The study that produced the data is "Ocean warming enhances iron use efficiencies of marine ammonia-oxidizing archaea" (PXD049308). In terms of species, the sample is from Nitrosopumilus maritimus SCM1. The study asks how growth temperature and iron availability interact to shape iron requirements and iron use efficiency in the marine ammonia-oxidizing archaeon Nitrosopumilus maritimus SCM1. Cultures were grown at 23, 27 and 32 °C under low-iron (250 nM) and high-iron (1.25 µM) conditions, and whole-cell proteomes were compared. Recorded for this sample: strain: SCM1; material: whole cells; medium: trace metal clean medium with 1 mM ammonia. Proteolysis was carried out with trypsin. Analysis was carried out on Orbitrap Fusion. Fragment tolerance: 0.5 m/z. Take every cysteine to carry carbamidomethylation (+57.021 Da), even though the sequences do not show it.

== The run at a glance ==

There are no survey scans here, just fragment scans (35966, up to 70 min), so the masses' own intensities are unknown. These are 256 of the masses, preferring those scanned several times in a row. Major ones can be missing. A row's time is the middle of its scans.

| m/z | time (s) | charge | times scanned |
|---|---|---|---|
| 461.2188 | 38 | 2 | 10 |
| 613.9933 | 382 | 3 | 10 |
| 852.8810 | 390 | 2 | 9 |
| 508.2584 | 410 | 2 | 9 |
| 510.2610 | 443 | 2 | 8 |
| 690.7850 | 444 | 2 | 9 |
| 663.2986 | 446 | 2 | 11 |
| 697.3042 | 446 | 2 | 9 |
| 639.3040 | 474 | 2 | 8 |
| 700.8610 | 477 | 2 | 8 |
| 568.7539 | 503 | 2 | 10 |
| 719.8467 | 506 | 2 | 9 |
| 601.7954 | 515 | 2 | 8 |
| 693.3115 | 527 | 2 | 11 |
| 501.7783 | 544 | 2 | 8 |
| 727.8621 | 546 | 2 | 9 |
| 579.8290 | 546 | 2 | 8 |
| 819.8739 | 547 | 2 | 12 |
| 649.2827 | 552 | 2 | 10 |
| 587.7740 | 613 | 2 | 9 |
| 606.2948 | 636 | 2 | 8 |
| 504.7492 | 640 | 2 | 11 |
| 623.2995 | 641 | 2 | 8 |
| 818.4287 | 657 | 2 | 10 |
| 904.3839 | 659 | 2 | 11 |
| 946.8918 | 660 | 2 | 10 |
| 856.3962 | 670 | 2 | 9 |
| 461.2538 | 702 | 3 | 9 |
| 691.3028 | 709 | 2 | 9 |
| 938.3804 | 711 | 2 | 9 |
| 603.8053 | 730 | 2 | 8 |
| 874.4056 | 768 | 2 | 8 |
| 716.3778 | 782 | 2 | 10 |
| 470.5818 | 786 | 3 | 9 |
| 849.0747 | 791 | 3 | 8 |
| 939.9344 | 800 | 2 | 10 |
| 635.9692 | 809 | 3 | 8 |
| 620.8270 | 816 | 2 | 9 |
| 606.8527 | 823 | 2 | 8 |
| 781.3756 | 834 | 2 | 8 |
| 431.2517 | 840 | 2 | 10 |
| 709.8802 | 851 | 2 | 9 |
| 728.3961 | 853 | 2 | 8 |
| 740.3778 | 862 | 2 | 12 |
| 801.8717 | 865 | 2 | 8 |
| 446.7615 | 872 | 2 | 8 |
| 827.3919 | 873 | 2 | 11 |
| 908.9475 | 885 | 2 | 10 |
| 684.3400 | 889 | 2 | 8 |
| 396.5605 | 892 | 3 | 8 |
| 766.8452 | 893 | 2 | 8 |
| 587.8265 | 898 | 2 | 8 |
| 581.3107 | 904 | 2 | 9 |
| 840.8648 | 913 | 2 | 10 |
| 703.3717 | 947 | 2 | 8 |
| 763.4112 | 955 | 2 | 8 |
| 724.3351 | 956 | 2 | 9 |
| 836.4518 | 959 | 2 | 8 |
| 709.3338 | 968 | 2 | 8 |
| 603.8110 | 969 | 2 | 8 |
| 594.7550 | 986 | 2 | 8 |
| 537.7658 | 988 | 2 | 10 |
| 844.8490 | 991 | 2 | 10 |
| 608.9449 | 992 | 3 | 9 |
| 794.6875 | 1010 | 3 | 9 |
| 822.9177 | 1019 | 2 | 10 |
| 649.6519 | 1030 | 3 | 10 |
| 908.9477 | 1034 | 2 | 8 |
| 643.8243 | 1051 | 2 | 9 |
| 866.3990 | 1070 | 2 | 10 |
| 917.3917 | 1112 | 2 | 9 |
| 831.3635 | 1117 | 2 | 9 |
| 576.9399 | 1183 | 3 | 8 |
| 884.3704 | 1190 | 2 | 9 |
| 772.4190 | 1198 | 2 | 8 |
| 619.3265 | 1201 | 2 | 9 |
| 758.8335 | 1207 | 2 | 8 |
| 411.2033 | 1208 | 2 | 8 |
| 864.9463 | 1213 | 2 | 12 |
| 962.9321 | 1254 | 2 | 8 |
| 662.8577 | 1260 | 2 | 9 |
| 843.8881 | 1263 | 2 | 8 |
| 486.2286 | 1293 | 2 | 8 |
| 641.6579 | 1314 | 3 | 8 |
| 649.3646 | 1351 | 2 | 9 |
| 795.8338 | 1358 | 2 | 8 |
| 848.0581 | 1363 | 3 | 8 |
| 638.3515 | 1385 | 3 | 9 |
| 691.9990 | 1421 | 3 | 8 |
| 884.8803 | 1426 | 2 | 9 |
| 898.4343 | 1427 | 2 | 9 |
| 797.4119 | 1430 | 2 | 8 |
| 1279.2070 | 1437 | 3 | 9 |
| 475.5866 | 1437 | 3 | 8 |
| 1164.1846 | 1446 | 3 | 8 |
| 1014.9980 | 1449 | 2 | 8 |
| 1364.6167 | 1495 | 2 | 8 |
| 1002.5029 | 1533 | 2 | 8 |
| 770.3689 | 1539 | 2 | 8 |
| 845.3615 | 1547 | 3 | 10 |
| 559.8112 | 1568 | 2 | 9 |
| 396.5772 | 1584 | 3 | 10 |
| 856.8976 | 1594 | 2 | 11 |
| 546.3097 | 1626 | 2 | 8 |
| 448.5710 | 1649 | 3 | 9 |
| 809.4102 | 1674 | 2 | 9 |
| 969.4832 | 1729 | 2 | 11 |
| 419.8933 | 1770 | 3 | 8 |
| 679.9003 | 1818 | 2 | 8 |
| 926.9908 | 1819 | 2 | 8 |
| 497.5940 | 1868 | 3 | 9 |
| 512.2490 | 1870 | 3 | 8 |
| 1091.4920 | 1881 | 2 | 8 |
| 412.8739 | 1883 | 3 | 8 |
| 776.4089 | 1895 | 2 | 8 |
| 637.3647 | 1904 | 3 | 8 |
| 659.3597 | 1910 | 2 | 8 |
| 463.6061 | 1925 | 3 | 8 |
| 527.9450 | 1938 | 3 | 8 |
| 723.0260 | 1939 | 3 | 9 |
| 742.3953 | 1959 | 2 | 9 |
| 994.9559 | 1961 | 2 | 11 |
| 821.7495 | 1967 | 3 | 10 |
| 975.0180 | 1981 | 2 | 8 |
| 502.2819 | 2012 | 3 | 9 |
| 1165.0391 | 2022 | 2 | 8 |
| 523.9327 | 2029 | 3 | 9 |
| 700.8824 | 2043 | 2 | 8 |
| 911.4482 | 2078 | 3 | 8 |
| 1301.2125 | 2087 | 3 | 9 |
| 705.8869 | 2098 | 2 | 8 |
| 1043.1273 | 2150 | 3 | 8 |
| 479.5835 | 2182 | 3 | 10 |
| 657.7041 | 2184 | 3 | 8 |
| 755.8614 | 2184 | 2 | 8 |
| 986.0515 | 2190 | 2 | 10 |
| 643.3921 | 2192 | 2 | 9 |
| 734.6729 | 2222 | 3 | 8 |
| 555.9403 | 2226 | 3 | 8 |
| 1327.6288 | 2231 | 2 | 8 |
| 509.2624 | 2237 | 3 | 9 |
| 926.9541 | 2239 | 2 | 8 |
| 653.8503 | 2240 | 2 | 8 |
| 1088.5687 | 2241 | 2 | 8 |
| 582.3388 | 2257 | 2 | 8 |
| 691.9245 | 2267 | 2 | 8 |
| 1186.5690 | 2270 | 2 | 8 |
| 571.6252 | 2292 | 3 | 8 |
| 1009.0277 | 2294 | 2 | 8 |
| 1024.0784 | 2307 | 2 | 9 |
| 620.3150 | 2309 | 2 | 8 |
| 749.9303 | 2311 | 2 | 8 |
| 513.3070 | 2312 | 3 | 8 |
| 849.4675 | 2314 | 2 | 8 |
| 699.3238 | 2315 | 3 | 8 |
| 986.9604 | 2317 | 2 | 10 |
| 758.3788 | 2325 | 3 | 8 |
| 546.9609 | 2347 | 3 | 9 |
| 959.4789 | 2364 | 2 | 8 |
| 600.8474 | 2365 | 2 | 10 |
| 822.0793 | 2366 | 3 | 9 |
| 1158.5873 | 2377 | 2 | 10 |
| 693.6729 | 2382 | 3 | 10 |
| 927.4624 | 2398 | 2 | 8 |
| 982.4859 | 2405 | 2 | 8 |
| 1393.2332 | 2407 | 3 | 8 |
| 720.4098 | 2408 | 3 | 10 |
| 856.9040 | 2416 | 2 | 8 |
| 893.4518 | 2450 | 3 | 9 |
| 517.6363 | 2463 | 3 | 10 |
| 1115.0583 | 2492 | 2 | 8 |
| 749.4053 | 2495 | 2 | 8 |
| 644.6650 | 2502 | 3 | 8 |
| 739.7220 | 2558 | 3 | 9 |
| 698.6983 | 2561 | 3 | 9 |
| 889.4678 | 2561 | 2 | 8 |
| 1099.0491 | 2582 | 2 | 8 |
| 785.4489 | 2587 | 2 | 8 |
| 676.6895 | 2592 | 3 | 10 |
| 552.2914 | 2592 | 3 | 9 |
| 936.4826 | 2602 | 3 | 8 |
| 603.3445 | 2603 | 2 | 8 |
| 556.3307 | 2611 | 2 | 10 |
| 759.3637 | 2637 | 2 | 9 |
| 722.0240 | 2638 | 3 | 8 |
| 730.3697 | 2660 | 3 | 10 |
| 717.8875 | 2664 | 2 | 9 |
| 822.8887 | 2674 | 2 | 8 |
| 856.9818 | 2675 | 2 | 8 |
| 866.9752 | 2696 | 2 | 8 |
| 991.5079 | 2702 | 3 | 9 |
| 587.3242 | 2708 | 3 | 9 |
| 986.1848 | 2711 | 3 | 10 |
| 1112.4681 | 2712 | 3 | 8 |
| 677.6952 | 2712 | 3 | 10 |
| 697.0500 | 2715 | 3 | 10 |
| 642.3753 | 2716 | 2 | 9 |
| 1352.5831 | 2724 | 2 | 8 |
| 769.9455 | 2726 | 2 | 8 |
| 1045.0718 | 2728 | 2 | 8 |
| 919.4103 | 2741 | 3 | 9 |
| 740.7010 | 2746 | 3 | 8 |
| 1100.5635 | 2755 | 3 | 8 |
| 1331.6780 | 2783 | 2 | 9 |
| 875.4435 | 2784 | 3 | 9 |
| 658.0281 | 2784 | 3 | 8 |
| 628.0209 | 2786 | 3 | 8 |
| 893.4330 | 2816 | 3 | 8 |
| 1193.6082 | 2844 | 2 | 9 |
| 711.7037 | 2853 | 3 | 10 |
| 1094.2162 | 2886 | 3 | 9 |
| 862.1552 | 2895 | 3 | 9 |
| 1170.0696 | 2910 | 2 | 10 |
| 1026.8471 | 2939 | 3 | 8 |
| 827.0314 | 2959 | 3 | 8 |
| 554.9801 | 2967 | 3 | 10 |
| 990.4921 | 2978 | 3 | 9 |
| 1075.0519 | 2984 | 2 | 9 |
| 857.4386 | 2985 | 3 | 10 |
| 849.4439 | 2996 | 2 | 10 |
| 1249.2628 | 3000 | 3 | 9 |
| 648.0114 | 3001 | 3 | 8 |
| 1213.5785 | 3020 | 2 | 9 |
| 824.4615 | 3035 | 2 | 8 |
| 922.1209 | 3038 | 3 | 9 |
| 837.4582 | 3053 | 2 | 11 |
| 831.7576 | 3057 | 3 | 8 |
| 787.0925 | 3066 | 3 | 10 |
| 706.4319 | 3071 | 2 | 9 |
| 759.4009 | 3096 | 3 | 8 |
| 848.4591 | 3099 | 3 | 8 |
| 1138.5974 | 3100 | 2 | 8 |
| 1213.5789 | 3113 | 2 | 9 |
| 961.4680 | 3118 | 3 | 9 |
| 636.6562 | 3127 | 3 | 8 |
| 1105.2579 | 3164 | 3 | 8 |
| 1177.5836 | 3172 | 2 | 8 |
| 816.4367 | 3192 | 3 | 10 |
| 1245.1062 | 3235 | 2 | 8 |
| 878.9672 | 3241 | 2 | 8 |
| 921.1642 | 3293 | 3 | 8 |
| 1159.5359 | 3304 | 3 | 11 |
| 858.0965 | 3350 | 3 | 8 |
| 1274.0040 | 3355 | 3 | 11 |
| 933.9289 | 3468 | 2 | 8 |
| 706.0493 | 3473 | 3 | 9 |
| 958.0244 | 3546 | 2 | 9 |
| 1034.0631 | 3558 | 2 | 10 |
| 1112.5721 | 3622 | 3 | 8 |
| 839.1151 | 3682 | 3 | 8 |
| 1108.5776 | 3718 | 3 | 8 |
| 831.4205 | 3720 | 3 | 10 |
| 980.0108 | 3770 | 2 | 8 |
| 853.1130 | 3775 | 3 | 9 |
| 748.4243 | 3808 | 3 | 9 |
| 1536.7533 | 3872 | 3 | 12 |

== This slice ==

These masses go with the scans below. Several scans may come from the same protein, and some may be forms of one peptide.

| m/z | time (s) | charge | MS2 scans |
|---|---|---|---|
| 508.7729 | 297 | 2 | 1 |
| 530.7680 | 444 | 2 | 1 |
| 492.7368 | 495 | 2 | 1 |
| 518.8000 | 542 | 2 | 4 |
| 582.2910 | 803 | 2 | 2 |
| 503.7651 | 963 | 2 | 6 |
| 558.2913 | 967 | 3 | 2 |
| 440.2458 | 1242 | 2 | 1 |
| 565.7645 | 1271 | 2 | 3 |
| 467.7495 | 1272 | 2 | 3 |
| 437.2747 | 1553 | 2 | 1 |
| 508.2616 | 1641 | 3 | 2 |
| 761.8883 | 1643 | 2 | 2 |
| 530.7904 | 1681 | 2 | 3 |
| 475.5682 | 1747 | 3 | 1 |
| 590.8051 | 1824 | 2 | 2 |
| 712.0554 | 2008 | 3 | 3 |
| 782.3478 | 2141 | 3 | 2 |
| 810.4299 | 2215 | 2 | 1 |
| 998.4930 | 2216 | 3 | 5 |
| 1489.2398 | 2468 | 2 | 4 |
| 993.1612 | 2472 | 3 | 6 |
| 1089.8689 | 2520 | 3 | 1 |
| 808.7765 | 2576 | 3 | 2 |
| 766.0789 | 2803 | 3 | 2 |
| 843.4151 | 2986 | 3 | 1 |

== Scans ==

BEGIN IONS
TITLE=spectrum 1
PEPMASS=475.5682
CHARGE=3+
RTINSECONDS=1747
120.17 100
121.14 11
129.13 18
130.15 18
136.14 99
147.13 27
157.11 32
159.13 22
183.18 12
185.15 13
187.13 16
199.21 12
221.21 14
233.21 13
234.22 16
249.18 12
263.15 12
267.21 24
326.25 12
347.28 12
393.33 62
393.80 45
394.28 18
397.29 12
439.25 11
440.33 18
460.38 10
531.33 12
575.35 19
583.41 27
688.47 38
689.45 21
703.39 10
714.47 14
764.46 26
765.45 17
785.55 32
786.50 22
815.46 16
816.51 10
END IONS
Best match: FFDAETMSVHLK, very strong
Fragment annotation: 120.17: Imm-F | 129.13: y1-H2O | 147.13: y1 | 199.21: y3^2+ | 267.21: a2 | 347.28: b6-H2O^2+ | 397.29: y3 | 583.41: y5 or b10^2+ | 714.47: y6 | 815.46: y7 | 816.51: y7 M+1

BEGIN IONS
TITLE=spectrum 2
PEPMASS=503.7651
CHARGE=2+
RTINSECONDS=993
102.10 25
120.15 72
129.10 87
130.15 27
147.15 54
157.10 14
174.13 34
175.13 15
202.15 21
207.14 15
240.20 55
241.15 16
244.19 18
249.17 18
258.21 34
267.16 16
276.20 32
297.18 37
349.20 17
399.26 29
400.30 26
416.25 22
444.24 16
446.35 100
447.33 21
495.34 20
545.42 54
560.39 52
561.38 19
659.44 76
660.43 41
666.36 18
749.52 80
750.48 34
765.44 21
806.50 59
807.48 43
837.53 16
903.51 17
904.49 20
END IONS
Best match: EQGFVGLEK, very strong
Fragment annotation: 102.10: a1 | 120.15: Imm-F | 129.10: y1-H2O | 147.15: y1 | 240.20: b2-H2O | 258.21: b2 | 276.20: y2 | 297.18: b3-H2O | 444.24: b4-H2O | 446.35: y4 | 447.33: y4 M+1 | 545.42: y5 | 561.38: b5 | 749.52: y7 | 750.48: y7 M+1

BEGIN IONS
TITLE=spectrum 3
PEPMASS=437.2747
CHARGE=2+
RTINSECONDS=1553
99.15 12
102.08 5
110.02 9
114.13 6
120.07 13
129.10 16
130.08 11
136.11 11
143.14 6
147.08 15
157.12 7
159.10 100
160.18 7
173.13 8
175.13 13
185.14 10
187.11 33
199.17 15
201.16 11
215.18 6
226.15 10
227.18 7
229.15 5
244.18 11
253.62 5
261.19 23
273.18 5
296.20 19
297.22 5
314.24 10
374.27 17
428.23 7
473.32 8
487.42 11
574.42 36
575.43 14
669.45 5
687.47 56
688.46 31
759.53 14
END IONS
Best match: SVISLLNK, very strong
Fragment annotation: 129.10: y1-H2O | 147.08: y1 | 159.10: a2 | 187.11: b2 | 244.18: y2-NH3 or y4^2+ | 261.19: y2 | 374.27: y3 | 428.23: parent-H2O^2+ | 487.42: y4 | 574.42: y5 | 575.43: y5 M+1 | 669.45: y6-H2O | 687.47: y6 | 688.46: y6 M+1

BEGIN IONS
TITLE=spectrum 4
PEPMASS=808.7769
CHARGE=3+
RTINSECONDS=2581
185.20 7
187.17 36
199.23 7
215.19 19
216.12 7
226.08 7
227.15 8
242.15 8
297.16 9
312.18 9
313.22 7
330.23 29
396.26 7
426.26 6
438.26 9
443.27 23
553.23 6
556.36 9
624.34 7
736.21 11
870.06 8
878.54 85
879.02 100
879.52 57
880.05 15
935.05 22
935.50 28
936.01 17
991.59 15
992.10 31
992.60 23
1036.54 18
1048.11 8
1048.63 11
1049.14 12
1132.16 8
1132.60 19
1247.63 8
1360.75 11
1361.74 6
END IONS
Best match: NSQIIIPQAVLDELQSQASNKK, strong
Fragment annotation: 185.20: b2-NH3 | 312.18: b3-H2O | 330.23: b3 | 426.26: b4-NH3 | 443.27: b4 | 556.36: b5 | 624.34: y11^2+ | 878.54: y16^2+ | 935.50: y17^2+ | 991.59: y18^2+ | 1048.11: y19^2+ | 1132.60: y10 | 1247.63: y11 | 1360.75: y12 | 1361.74: y12 M+1

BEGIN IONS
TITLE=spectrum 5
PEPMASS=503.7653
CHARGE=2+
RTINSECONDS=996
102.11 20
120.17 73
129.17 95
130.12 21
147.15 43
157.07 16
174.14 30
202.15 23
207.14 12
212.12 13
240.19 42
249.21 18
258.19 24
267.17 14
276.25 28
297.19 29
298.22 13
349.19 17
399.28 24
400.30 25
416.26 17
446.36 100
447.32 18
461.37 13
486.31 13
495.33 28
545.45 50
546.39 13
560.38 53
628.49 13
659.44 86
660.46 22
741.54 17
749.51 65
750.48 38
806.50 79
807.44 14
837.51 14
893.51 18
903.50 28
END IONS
Same precursor as scan 2 and at about the same time. Recurring here: scan 2's b2, y1, y2, y4, y5 and y7.
Best match: EQGFVGLEK, very strong
Fragment annotation: 102.11: a1 | 120.17: Imm-F | 129.17: y1-H2O | 147.15: y1 | 240.19: b2-H2O | 258.19: b2 | 276.25: y2 | 297.19: b3-H2O | 446.36: y4 | 447.32: y4 M+1 | 545.45: y5 | 546.39: y5 M+1 | 749.51: y7 | 750.48: y7 M+1

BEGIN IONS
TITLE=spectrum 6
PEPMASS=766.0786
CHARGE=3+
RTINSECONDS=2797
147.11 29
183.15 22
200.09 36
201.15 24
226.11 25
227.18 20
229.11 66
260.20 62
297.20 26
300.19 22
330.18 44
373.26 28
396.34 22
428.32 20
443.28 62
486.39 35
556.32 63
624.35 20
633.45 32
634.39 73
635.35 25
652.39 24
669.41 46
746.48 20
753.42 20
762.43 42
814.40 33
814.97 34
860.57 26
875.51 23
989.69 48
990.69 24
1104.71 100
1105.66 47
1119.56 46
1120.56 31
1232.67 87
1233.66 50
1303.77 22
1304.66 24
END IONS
Relative to scan 4, this peptide measures about 128.09 Da lighter. Recurring here: that scan's b3, b4 and b5. Shifted by that mass, divided by the ion's charge: that scan's y11 to 1119.56 (y10 here), y12 to 1232.67 (y11 here), y16^2+ to 814.40 (y15^2+ here).
Best match: NSQIIIPQAVLDELQSQASNK, very strong
Fragment annotation: 147.11: y1 | 330.18: b3 | 443.28: b4 | 556.32: b5 | 634.39: y6 | 635.35: y6 M+1 | 652.39: b6-NH3 | 669.41: b6 | 762.43: y7 | 814.40: y15^2+ | 875.51: y8 | 1119.56: y10 | 1120.56: y10 M+1 | 1232.67: y11 | 1233.66: y11 M+1

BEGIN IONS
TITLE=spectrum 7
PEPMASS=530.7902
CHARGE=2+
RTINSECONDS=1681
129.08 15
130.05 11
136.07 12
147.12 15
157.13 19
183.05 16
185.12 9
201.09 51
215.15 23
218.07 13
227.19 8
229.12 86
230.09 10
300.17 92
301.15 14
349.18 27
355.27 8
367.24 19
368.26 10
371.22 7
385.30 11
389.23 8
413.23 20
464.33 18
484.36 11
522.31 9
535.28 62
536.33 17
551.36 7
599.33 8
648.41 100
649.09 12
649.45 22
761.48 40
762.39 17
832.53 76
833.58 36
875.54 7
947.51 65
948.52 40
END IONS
Best match: IDALIADMAK, very strong
Fragment annotation: 129.08: y1-H2O | 147.12: y1 | 201.09: a2 | 218.07: y2 | 229.12: b2 | 300.17: b3 | 349.18: y3 | 385.30: a4 | 413.23: b4 | 464.33: y4 | 535.28: y5 | 536.33: y5 M+1 | 648.41: y6 | 761.48: y7 | 762.39: y7 M+1 | 832.53: y8 | 833.58: y8 M+1 | 947.51: y9 | 948.52: y9 M+1

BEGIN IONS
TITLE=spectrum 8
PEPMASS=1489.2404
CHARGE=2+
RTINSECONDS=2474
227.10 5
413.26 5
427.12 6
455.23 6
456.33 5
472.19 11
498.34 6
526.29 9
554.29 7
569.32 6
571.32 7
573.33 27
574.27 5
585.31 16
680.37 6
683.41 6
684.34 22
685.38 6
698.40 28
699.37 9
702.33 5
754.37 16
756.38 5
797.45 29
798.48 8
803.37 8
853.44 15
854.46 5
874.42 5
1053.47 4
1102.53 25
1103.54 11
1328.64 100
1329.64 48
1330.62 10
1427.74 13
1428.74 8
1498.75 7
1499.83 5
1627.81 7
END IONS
Best match: IIVGDAEVPEEVVEAVPEPMATEPAEEK, very strong
Fragment annotation: 227.10: b2 | 498.34: b5 | 569.32: b6 | 573.33: y5 | 574.27: y5 M+1 | 680.37: b7-H2O | 684.34: y6-H2O | 698.40: b7 | 699.37: b7 M+1 | 702.33: y6 | 797.45: b8 | 798.48: b8 M+1 | 803.37: y7 | 874.42: y8 | 1102.53: y10 | 1103.54: y10 M+1 | 1328.64: y12 | 1329.64: y12 M+1 | 1427.74: y13 | 1428.74: y13 M+1 | 1498.75: y14 | 1499.83: y14 M+1 | 1627.81: y15

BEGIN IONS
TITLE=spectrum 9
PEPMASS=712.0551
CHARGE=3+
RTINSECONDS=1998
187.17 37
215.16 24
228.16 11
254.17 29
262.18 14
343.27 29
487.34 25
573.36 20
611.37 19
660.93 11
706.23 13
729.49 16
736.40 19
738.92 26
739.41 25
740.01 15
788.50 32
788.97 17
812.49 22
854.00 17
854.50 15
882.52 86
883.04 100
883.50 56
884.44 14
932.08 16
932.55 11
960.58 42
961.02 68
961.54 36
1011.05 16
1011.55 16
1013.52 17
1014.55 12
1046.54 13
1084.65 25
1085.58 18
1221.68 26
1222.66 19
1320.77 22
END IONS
Best match: LTGVGMVGVVHANSPLDAIQR, very strong
Fragment annotation: 187.17: a2 | 215.16: b2 | 254.17: b3-H2O | 343.27: a4 | 487.34: y4 | 611.37: y11^2+ | 660.93: y12^2+ | 706.23: parent-H2O^3+ | 738.92: y14^2+ | 788.50: y15^2+ | 812.49: y7 | 854.00: y16^2+ | 882.52: y17^2+ | 932.08: y18^2+ | 960.58: y19^2+ | 1011.05: y20^2+ | 1013.52: y9 | 1014.55: y9 M+1 | 1084.65: y10 | 1085.58: y10 M+1 | 1221.68: y11 | 1222.66: y11 M+1 | 1320.77: y12

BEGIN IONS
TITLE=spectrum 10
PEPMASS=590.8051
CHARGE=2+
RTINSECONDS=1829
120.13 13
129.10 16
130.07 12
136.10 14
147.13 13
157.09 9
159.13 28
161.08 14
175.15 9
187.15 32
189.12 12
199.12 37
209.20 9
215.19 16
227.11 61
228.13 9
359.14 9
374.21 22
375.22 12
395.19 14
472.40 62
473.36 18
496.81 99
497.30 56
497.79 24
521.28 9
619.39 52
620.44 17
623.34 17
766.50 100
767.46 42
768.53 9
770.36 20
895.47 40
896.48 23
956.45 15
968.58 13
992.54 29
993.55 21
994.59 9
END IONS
Best match: TSPEFFPSIR, very strong
Fragment annotation: 120.13: Imm-F | 157.09: y1-H2O | 161.08: a2 | 175.15: y1 | 189.12: b2 | 375.22: y3 | 472.40: y4 | 473.36: y4 M+1 | 496.81: y8^2+ | 619.39: y5 | 620.44: y5 M+1 | 766.50: y6 | 767.46: y6 M+1 | 895.47: y7 | 896.48: y7 M+1 | 992.54: y8 | 993.55: y8 M+1

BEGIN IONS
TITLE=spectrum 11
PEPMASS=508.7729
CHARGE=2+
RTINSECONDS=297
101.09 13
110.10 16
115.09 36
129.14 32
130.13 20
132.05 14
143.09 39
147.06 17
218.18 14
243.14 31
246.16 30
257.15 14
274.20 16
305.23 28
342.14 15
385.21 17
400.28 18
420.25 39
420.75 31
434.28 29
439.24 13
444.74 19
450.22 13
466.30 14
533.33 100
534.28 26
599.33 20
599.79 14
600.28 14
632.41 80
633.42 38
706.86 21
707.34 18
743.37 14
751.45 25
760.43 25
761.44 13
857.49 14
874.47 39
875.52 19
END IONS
Best match: AANQVVESAK, very strong
Fragment annotation: 115.09: a2 | 129.14: y1-H2O | 143.09: b2 | 147.06: y1 | 218.18: y2 | 257.15: b3 | 305.23: y3 | 385.21: b4 | 434.28: y4 | 466.30: b5-H2O | 533.33: y5 | 534.28: y5 M+1 | 632.41: y6 | 633.42: y6 M+1 | 760.43: y7 | 761.44: y7 M+1 | 857.49: y8-NH3 | 874.47: y8 | 875.52: y8 M+1

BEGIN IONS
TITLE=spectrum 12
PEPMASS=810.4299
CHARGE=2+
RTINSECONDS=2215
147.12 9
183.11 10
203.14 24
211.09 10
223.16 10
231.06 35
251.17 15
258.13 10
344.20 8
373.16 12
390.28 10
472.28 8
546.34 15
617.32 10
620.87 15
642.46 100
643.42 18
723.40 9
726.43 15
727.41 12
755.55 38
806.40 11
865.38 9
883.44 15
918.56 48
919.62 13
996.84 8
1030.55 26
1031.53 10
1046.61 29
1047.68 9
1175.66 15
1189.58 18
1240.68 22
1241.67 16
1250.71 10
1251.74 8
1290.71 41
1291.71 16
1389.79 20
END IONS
Best match: VMVDEQYIPSIIGR, very strong
Fragment annotation: 203.14: a2 | 231.06: b2 | 546.34: a5 | 642.46: y6 | 643.42: y6 M+1 | 755.55: y7 | 865.38: b7 | 918.56: y8 | 919.62: y8 M+1 | 1046.61: y9 | 1047.68: y9 M+1 | 1175.66: y10 | 1290.71: y11 | 1291.71: y11 M+1 | 1389.79: y12

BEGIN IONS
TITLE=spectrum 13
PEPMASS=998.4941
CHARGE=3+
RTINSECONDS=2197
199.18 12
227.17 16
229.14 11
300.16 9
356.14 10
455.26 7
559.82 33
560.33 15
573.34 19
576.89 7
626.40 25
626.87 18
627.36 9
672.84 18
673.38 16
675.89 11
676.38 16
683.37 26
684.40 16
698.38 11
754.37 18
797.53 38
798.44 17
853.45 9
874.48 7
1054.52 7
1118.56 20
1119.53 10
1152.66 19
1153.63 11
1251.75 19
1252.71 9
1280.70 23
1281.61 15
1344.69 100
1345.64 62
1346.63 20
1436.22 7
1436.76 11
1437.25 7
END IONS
Against scan 8, this peptide measures about 15.99 Da heavier. Recurring here: scan 8's b2, b7, b8, y5 and y8. Moved by the same mass: scan 8's y10 to 1118.56, y12 to 1344.69.
Best match: IIVGDAEVPEEVVEAVPEPM[Oxidation]ATEPAEEK, strong
Fragment annotation: 199.18: a2 | 227.17: b2 | 559.82: y10^2+ | 573.34: y5 | 576.89: b11^2+ | 626.40: b12^2+ | 672.84: y12^2+ | 675.89: b13^2+ | 698.38: b7 | 797.53: b8 | 798.44: b8 M+1 | 874.48: y8 | 1118.56: y10 | 1119.53: y10 M+1 | 1152.66: b11 | 1153.63: b11 M+1 | 1251.75: b12 | 1252.71: b12 M+1 | 1344.69: y12 | 1345.64: y12 M+1

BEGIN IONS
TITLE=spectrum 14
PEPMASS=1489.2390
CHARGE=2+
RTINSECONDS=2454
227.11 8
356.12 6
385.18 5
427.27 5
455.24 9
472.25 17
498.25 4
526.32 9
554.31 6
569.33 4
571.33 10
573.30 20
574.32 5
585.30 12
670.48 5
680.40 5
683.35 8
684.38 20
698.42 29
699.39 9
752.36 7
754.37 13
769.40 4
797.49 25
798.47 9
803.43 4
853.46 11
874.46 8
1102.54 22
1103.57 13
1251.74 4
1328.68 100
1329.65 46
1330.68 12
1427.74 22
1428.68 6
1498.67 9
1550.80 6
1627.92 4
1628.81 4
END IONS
The same precursor as scan 8 and at about the same time. The peaks in common include scan 8's y5, y7, y8, y10, y12, y13, y14 and y15.
Best match: IIVGDAEVPEEVVEAVPEPMATEPAEEK, very strong
Fragment annotation: 227.11: b2 | 498.25: b5 | 569.33: b6 | 573.30: y5 | 574.32: y5 M+1 | 670.48: a7 | 680.40: b7-H2O | 684.38: y6-H2O | 698.42: b7 | 699.39: b7 M+1 | 769.40: a8 | 797.49: b8 | 798.47: b8 M+1 | 803.43: y7 | 874.46: y8 | 1102.54: y10 | 1103.57: y10 M+1 | 1251.74: b12 | 1328.68: y12 | 1329.65: y12 M+1 | 1427.74: y13 | 1428.68: y13 M+1 | 1498.67: y14 | 1550.80: b15 | 1627.92: y15 | 1628.81: y15 M+1

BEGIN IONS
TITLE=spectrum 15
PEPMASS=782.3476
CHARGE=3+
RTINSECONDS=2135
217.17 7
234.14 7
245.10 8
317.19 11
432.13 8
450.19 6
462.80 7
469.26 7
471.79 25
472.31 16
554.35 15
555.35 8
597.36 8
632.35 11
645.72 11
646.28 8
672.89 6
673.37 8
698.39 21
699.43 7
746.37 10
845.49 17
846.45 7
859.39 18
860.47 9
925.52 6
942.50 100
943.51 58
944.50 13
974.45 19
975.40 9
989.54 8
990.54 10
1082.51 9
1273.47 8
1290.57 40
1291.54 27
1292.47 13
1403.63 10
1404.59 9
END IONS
Best match: DSEHYNLDSNDLPFTFSESK, very strong
Fragment annotation: 217.17: y2-NH3 | 234.14: y2 | 432.13: y4-H2O | 450.19: y4 | 469.26: b4 | 471.79: y8^2+ | 597.36: y5 | 632.35: b5 | 645.72: b11^2+ | 698.39: y6 | 699.43: y6 M+1 | 746.37: b6 | 845.49: y7 | 846.45: y7 M+1 | 859.39: b7 | 860.47: b7 M+1 | 925.52: y8-NH3 | 942.50: y8 | 943.51: y8 M+1 | 974.45: b8 | 975.40: b8 M+1 | 1273.47: b11-NH3 | 1290.57: b11 | 1291.54: b11 M+1 | 1403.63: b12 | 1404.59: b12 M+1

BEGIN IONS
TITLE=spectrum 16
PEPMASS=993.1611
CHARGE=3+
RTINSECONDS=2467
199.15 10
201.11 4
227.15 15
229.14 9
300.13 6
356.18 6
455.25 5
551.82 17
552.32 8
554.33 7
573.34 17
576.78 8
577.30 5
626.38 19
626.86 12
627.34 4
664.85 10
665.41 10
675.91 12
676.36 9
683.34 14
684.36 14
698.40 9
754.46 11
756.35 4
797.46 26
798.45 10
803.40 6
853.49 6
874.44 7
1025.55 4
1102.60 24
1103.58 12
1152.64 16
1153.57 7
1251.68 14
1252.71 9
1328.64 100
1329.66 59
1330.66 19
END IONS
The same neutral mass as scan 14, in a different charge state and at about the same time. Shared peaks include scan 14's b7, b8, b12, y5, y7, y8, y10 and y12.
Best match: IIVGDAEVPEEVVEAVPEPMATEPAEEK, strong
Fragment annotation: 199.15: a2 | 227.15: b2 | 551.82: y10^2+ | 573.34: y5 | 576.78: b11^2+ | 626.38: b12^2+ | 664.85: y12^2+ | 675.91: b13^2+ | 698.40: b7 | 797.46: b8 | 798.45: b8 M+1 | 803.40: y7 | 874.44: y8 | 1102.60: y10 | 1103.58: y10 M+1 | 1152.64: b11 | 1153.57: b11 M+1 | 1251.68: b12 | 1252.71: b12 M+1 | 1328.64: y12 | 1329.66: y12 M+1

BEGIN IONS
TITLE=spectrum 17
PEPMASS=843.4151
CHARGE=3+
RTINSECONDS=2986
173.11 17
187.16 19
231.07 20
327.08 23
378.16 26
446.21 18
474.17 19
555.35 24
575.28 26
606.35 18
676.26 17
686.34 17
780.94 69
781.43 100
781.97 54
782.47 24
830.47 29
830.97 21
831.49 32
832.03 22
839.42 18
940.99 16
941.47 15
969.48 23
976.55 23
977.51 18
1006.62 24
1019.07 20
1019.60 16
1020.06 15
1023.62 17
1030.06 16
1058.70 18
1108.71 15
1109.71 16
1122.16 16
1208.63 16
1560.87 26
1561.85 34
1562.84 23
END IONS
Best match: ETGGFTEFVPLNFIHTEAPMYK, strong
Fragment annotation: 173.11: b4^2+ | 231.07: b2 | 327.08: b4-H2O | 474.17: b5-H2O | 575.28: b6-H2O | 676.26: y11^2+ | 780.94: y13^2+ | 830.47: y14^2+ | 839.42: y7 | 976.55: y8 | 977.51: y8 M+1 | 1019.07: y17^2+ | 1560.87: y13

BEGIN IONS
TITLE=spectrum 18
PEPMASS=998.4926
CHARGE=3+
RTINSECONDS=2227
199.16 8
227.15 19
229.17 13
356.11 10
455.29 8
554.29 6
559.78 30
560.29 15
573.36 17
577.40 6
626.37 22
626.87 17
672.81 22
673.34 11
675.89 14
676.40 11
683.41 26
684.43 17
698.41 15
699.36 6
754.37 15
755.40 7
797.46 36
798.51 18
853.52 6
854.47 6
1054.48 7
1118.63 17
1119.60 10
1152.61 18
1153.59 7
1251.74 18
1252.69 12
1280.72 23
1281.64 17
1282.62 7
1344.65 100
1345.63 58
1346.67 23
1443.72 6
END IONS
The same precursor as scan 13 and at about the same time. Shared peaks include scan 13's b12, b12^2+, b13^2+, y5, y10, y10^2+, y12 and y12^2+.
Best match: IIVGDAEVPEEVVEAVPEPM[Oxidation]ATEPAEEK, strong
Fragment annotation: 199.16: a2 | 227.15: b2 | 559.78: y10^2+ | 573.36: y5 | 626.37: b12^2+ | 672.81: y12^2+ | 675.89: b13^2+ | 698.41: b7 | 699.36: b7 M+1 | 797.46: b8 | 798.51: b8 M+1 | 1118.63: y10 | 1119.60: y10 M+1 | 1152.61: b11 | 1153.59: b11 M+1 | 1251.74: b12 | 1252.69: b12 M+1 | 1344.65: y12 | 1345.63: y12 M+1 | 1443.72: y13

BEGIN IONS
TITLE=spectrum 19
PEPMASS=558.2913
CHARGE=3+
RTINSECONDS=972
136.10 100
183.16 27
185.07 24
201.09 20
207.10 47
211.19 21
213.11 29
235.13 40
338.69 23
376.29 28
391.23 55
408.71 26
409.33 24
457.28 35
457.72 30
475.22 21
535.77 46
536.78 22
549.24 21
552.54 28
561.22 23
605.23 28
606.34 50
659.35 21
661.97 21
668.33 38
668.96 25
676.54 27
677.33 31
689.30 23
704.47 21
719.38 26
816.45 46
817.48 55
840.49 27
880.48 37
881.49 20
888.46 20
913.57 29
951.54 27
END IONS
Best match: QLITHTYPIDDTQK, strong
Fragment annotation: 136.10: Imm-Y | 376.29: y3 | 408.71: y7^2+ | 552.54: parent-H2O^3+ | 606.34: y5 | 676.54: b6-H2O | 719.38: y6 | 816.45: y7

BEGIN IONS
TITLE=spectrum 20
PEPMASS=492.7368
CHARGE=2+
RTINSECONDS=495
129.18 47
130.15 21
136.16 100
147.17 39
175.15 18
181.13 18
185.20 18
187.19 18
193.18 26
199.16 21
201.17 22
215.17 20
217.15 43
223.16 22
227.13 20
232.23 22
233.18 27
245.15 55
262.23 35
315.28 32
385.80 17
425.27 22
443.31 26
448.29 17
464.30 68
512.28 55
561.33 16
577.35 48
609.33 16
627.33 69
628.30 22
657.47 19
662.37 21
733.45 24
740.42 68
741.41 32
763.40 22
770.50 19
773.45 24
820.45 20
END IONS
Best match: DEYITSTR, very strong
Fragment annotation: 136.16: Imm-Y | 175.15: y1 | 217.15: a2 | 227.13: b2-H2O | 245.15: b2 | 464.30: y4 | 577.35: y5 | 740.42: y6 | 741.41: y6 M+1

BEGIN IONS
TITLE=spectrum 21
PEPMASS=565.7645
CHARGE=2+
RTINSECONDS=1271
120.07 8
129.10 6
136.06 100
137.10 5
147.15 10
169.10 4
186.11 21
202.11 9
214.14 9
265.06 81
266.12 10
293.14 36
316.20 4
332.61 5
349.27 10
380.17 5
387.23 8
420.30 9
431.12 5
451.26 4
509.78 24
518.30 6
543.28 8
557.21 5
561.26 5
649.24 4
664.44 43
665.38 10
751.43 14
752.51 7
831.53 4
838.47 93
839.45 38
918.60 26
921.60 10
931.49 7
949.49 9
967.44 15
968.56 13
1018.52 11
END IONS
Best match: YESSPFAAMK, very strong
Fragment annotation: 120.07: Imm-F | 129.10: y1-H2O | 147.15: y1 | 265.06: a2 | 293.14: b2 | 332.61: y6^2+ | 349.27: y3 | 380.17: b3 | 420.30: y4 | 664.44: y6 | 665.38: y6 M+1 | 751.43: y7 | 752.51: y7 M+1 | 838.47: y8 | 839.45: y8 M+1 | 949.49: y9-H2O | 967.44: y9

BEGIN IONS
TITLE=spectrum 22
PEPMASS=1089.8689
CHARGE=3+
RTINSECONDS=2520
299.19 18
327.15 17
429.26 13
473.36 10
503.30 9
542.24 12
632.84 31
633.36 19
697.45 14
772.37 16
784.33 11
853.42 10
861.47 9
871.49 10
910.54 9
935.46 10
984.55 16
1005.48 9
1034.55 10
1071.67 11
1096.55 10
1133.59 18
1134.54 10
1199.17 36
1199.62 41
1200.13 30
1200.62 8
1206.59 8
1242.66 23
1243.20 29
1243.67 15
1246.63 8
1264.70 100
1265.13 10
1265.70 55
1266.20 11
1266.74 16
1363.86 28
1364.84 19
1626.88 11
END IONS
Best match: YYETNLSPCGLSEQYVVPAWNVSHGGVLK, strong
Fragment annotation: 299.19: a2 | 327.15: b2 | 473.36: y5 | 632.84: y12^2+ | 697.45: y7 | 784.33: b6 | 853.42: b7-H2O | 871.49: b7 | 910.54: y9 | 1096.55: y10 | 1199.17: y22^2+ | 1242.66: y23^2+ | 1246.63: y12-H2O | 1264.70: y12 | 1363.86: y13 | 1364.84: y13 M+1

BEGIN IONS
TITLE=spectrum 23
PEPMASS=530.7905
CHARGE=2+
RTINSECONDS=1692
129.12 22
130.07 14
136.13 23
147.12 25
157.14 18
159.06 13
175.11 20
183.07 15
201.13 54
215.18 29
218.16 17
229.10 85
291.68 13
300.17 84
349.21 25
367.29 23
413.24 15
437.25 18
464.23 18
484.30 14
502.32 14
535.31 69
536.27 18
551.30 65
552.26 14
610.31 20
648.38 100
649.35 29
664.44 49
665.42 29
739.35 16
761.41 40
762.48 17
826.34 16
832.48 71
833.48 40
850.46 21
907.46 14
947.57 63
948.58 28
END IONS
The same precursor as scan 7 and at about the same time. The peaks in common include that scan's y2, y3, y4, y5, y6, y7, y8 and y9.
Best match: IDALIADMAK, very strong
Fragment annotation: 129.12: y1-H2O | 147.12: y1 | 201.13: a2 | 218.16: y2 | 229.10: b2 | 300.17: b3 | 349.21: y3 | 413.24: b4 | 464.23: y4 | 535.31: y5 | 536.27: y5 M+1 | 648.38: y6 | 649.35: y6 M+1 | 761.41: y7 | 762.48: y7 M+1 | 832.48: y8 | 833.48: y8 M+1 | 947.57: y9 | 948.58: y9 M+1

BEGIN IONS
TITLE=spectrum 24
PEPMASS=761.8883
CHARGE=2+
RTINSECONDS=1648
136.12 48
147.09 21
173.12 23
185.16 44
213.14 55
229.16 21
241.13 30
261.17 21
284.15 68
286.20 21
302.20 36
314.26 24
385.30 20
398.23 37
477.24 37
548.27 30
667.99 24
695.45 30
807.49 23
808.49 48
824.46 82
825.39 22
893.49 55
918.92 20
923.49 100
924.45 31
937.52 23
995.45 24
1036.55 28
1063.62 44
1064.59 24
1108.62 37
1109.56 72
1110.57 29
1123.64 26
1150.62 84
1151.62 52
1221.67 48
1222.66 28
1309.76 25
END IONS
Best match: STLASGLANFYHNK, very strong
Fragment annotation: 136.12: Imm-Y | 147.09: y1 | 261.17: y2 | 284.15: b3-H2O | 302.20: b3 | 398.23: y3 | 667.99: y12^2+ | 893.49: y7 | 1063.62: y9 | 1064.59: y9 M+1 | 1108.62: b11-NH3 | 1150.62: y10 | 1151.62: y10 M+1 | 1221.67: y11 | 1222.66: y11 M+1

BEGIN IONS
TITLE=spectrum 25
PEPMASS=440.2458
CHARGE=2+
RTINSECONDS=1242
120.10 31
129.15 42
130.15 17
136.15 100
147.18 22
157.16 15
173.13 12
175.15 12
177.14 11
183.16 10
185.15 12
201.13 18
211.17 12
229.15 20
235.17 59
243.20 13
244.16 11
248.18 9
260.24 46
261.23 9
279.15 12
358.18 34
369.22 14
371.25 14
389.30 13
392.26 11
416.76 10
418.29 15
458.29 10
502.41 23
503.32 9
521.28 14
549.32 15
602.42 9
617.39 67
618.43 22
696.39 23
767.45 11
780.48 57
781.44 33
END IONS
Best match: VYDLELK, very strong
Fragment annotation: 129.15: y1-H2O | 136.15: Imm-Y | 147.18: y1 | 235.17: a2 | 243.20: y2-NH3 | 260.24: y2 | 371.25: y3-H2O | 389.30: y3 | 502.41: y4 | 503.32: y4 M+1 | 602.42: b5-H2O | 617.39: y5 | 618.43: y5 M+1 | 780.48: y6 | 781.44: y6 M+1

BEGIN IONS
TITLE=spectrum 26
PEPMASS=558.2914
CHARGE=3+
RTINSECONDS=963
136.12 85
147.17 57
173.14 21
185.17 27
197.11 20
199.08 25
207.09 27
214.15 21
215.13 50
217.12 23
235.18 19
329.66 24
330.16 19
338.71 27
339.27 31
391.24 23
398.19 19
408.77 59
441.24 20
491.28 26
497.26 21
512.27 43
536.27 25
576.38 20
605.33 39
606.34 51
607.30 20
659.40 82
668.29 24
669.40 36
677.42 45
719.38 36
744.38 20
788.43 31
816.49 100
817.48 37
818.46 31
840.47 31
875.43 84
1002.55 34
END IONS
The same precursor as scan 19 and at about the same time. Shared peaks include that scan's y5, y6, y7 and y7^2+.
Best match: QLITHTYPIDDTQK, strong
Fragment annotation: 136.12: Imm-Y | 147.17: y1 | 214.15: a2 | 408.77: y7^2+ | 491.28: y4 | 576.38: b5-NH3 | 606.34: y5 | 607.30: y5 M+1 | 677.42: b6-NH3 | 719.38: y6 | 816.49: y7 | 817.48: y7 M+1

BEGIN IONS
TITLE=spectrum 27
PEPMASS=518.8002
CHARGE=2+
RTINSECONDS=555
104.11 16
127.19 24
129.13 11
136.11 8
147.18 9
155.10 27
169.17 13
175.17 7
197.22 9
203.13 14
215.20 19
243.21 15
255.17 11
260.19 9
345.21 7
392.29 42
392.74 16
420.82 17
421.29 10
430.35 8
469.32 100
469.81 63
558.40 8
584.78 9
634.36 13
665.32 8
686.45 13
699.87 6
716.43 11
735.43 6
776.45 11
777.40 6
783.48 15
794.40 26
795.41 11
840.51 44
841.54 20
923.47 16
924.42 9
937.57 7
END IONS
Best match: VPGPGAQAAIR, very strong
Fragment annotation: 169.17: a2 | 175.17: y1 | 197.22: b2 | 392.29: y8^2+ | 420.82: y9^2+ | 430.35: y4 | 469.32: y10^2+ | 558.40: y5 | 686.45: y7 | 783.48: y8 | 840.51: y9 | 841.54: y9 M+1 | 937.57: y10

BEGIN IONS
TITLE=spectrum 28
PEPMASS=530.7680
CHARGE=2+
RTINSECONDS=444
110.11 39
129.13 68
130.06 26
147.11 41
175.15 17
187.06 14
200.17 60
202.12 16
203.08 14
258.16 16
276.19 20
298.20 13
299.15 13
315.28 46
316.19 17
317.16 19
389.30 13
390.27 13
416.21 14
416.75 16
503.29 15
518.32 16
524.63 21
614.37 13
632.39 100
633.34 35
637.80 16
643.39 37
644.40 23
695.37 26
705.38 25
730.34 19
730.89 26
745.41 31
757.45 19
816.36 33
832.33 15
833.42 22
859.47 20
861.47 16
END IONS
Best match: GGSNINEIEK, very strong
Fragment annotation: 129.13: y1-H2O | 147.11: y1 | 202.12: b3 | 258.16: y2-H2O | 276.19: y2 | 298.20: b4-H2O | 316.19: b4 | 389.30: y3 | 518.32: y4 | 614.37: y5-H2O | 632.39: y5 | 633.34: y5 M+1 | 745.41: y6 | 757.45: a8 | 859.47: y7

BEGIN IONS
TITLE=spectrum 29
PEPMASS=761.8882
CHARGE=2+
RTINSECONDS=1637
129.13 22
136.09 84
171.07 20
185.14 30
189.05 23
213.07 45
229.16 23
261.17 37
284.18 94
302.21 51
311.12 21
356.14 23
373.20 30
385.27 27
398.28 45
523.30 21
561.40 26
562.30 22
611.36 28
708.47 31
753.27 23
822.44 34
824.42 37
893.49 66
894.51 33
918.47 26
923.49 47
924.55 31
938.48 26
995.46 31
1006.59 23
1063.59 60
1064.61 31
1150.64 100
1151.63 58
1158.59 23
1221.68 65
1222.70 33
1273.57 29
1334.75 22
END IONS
The same precursor as scan 24 and at about the same time. Shared peaks include scan 24's b3, y2, y3, y7, y9, y10 and y11.
Best match: STLASGLANFYHNK, very strong
Fragment annotation: 129.13: y1-H2O | 136.09: Imm-Y | 171.07: b2-H2O | 189.05: b2 | 261.17: y2 | 284.18: b3-H2O | 302.21: b3 | 373.20: b4 | 398.28: y3 | 561.40: y4 | 611.36: y11^2+ | 708.47: y5 | 753.27: parent-H2O^2+ | 822.44: y6 | 893.49: y7 | 894.51: y7 M+1 | 1006.59: y8 | 1063.59: y9 | 1064.61: y9 M+1 | 1150.64: y10 | 1151.63: y10 M+1 | 1221.68: y11 | 1222.70: y11 M+1 | 1334.75: y12

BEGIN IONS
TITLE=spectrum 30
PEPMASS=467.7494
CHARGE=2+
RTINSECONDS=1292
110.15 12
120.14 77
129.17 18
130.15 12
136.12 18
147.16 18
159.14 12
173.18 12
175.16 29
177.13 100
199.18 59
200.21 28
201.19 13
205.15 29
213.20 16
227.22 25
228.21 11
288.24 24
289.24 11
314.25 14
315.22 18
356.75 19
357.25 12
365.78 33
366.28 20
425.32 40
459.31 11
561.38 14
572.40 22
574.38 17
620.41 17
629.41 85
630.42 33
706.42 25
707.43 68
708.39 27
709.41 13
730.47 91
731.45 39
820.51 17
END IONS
Best match: GFTGFHIR, very strong
Fragment annotation: 110.15: Imm-H | 120.14: Imm-F | 175.16: y1 | 177.13: a2 | 205.15: b2 | 288.24: y2 | 315.22: y5^2+ or b6-H2O^2+ | 365.78: y6^2+ | 425.32: y3 | 572.40: y4 | 629.41: y5 | 630.42: y5 M+1 | 730.47: y6 | 731.45: y6 M+1

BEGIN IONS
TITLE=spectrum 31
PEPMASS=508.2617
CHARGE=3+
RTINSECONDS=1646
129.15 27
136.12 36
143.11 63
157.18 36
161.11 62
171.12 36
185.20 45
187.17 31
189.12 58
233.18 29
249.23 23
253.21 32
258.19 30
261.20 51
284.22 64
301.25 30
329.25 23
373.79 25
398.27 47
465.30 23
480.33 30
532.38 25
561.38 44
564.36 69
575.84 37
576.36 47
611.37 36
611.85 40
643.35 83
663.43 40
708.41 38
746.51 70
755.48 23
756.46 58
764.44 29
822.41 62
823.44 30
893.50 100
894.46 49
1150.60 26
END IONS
Same neutral mass as scan 24, in a different charge state and at about the same time. Recurring here: that scan's y2, y3, y7 and y10.
Best match: STLASGLANFYHNK, very strong
Fragment annotation: 129.15: y1-H2O | 136.12: Imm-Y | 161.11: a2 | 171.12: b2-H2O | 189.12: b2 | 261.20: y2 | 284.22: b3-H2O | 398.27: y3 | 532.38: y9^2+ | 561.38: y4 | 575.84: y10^2+ | 611.37: y11^2+ | 708.41: y5 | 822.41: y6 | 823.44: y6 M+1 | 893.50: y7 | 894.46: y7 M+1 | 1150.60: y10

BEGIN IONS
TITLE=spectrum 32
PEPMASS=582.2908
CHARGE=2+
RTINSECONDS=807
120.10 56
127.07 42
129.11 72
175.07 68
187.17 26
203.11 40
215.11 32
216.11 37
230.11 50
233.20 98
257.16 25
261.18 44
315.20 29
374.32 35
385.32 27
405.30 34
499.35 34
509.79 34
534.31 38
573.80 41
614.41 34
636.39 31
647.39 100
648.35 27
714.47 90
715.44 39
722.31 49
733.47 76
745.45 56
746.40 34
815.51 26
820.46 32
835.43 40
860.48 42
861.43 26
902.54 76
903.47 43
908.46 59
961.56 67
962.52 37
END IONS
Best match: NDNSPYVNLK, strong; else AMTNVLENSGK, very weak
Fragment annotation for the leading candidate: 129.11: y1-H2O | 230.11: b2 | 374.32: y3 | 636.39: y5 | 733.47: y6 | 820.46: y7

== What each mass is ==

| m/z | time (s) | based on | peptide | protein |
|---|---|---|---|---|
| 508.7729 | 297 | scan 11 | AANQVVESAK | rps11 |
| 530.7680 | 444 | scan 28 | GGSNINEIEK | PilT protein domain protein (A9A4H2) |
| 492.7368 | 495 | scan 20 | DEYITSTR | PilT protein domain protein (A9A4H2) |
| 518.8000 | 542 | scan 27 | VPGPGAQAAIR | rps11 |
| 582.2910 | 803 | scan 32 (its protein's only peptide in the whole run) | NDNSPYVNLK | 4'-phosphopantetheinyl transferase (A9A1R7) (rests on one peptide) |
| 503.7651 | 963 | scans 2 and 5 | EQGFVGLEK | PilT protein domain protein (A9A4H2) |
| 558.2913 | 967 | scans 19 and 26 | QLITHTYPIDDTQK | Alcohol dehydrogenase zinc-binding domain protein (A9A4J7) |
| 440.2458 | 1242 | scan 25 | VYDLELK | PilT protein domain protein (A9A4H2) |
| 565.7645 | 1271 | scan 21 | YESSPFAAMK | rps11 |
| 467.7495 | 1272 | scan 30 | GFTGFHIR | rps11 |
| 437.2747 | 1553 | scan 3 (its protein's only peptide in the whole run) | SVISLLNK | Acylneuraminate cytidylyltransferase (A9A1R4) (rests on one peptide) |
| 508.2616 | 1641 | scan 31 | STLASGLANFYHNK | PilT protein domain protein (A9A4H2) |
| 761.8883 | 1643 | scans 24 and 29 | STLASGLANFYHNK | PilT protein domain protein (A9A4H2) |
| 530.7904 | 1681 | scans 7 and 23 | IDALIADMAK | PilT protein domain protein (A9A4H2) |
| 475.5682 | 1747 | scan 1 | FFDAETMSVHLK | PilT protein domain protein (A9A4H2) |
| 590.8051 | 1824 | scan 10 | TSPEFFPSIR | Coenzyme Q-binding protein COQ10 START domain-containing protein (A9A5F7) |
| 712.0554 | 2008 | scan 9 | LTGVGMVGVVHANSPLDAIQR | PilT protein domain protein (A9A4H2) |
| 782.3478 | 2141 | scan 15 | DSEHYNLDSNDLPFTFSESK | PilT protein domain protein (A9A4H2) |
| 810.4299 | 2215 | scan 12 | VMVDEQYIPSIIGR | PilT protein domain protein (A9A4H2) |
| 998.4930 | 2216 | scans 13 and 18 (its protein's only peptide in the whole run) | IIVGDAEVPEEVVEAVPEPM[Oxidation]ATEPAEEK | Blue (Type 1) copper domain protein (A9A1W0) (rests on one peptide) |
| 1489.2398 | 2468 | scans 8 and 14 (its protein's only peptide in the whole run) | IIVGDAEVPEEVVEAVPEPMATEPAEEK | Blue (Type 1) copper domain protein (A9A1W0) (rests on one peptide) |
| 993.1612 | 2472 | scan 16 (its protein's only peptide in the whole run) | IIVGDAEVPEEVVEAVPEPMATEPAEEK | Blue (Type 1) copper domain protein (A9A1W0) (rests on one peptide) |
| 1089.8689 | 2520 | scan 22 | YYETNLSPCGLSEQYVVPAWNVSHGGVLK | Alcohol dehydrogenase zinc-binding domain protein (A9A4J7) |
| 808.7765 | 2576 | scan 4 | NSQIIIPQAVLDELQSQASNKK | PilT protein domain protein (A9A4H2) |
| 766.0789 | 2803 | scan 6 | NSQIIIPQAVLDELQSQASNK | PilT protein domain protein (A9A4H2) |
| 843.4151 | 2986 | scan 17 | ETGGFTEFVPLNFIHTEAPMYK | 5-amino-6-(D-ribitylamino)uracil--L-tyrosine 4-hydroxyphenyl transferase (A9A359) |

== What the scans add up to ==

- Scans 1, 2, 4, 5, 6, 7, 9, 12, 15, 20, 23, 24, 25, 28, 29 and 31: 12 peptides of PilT protein domain protein (Nmar_1054, A9A4H2). These scans cover residues 27-57, 92-101, 142-153, 274-287, 350-370, 398-404, 486-509, 521-540 and 562-569 of its 605 residues.
- Scans 11, 21, 27 and 30: 4 peptides of Small ribosomal subunit protein uS11 (rps11, A9A3T4). These scans cover residues 24-43, 46-53 and 64-74 of its 108 residues.
- Scans 19, 22 and 26: 2 peptides of Alcohol dehydrogenase zinc-binding domain protein (Nmar_1079, A9A4J7). These scans cover residues 104-132 and 311-324 of its 342 residues.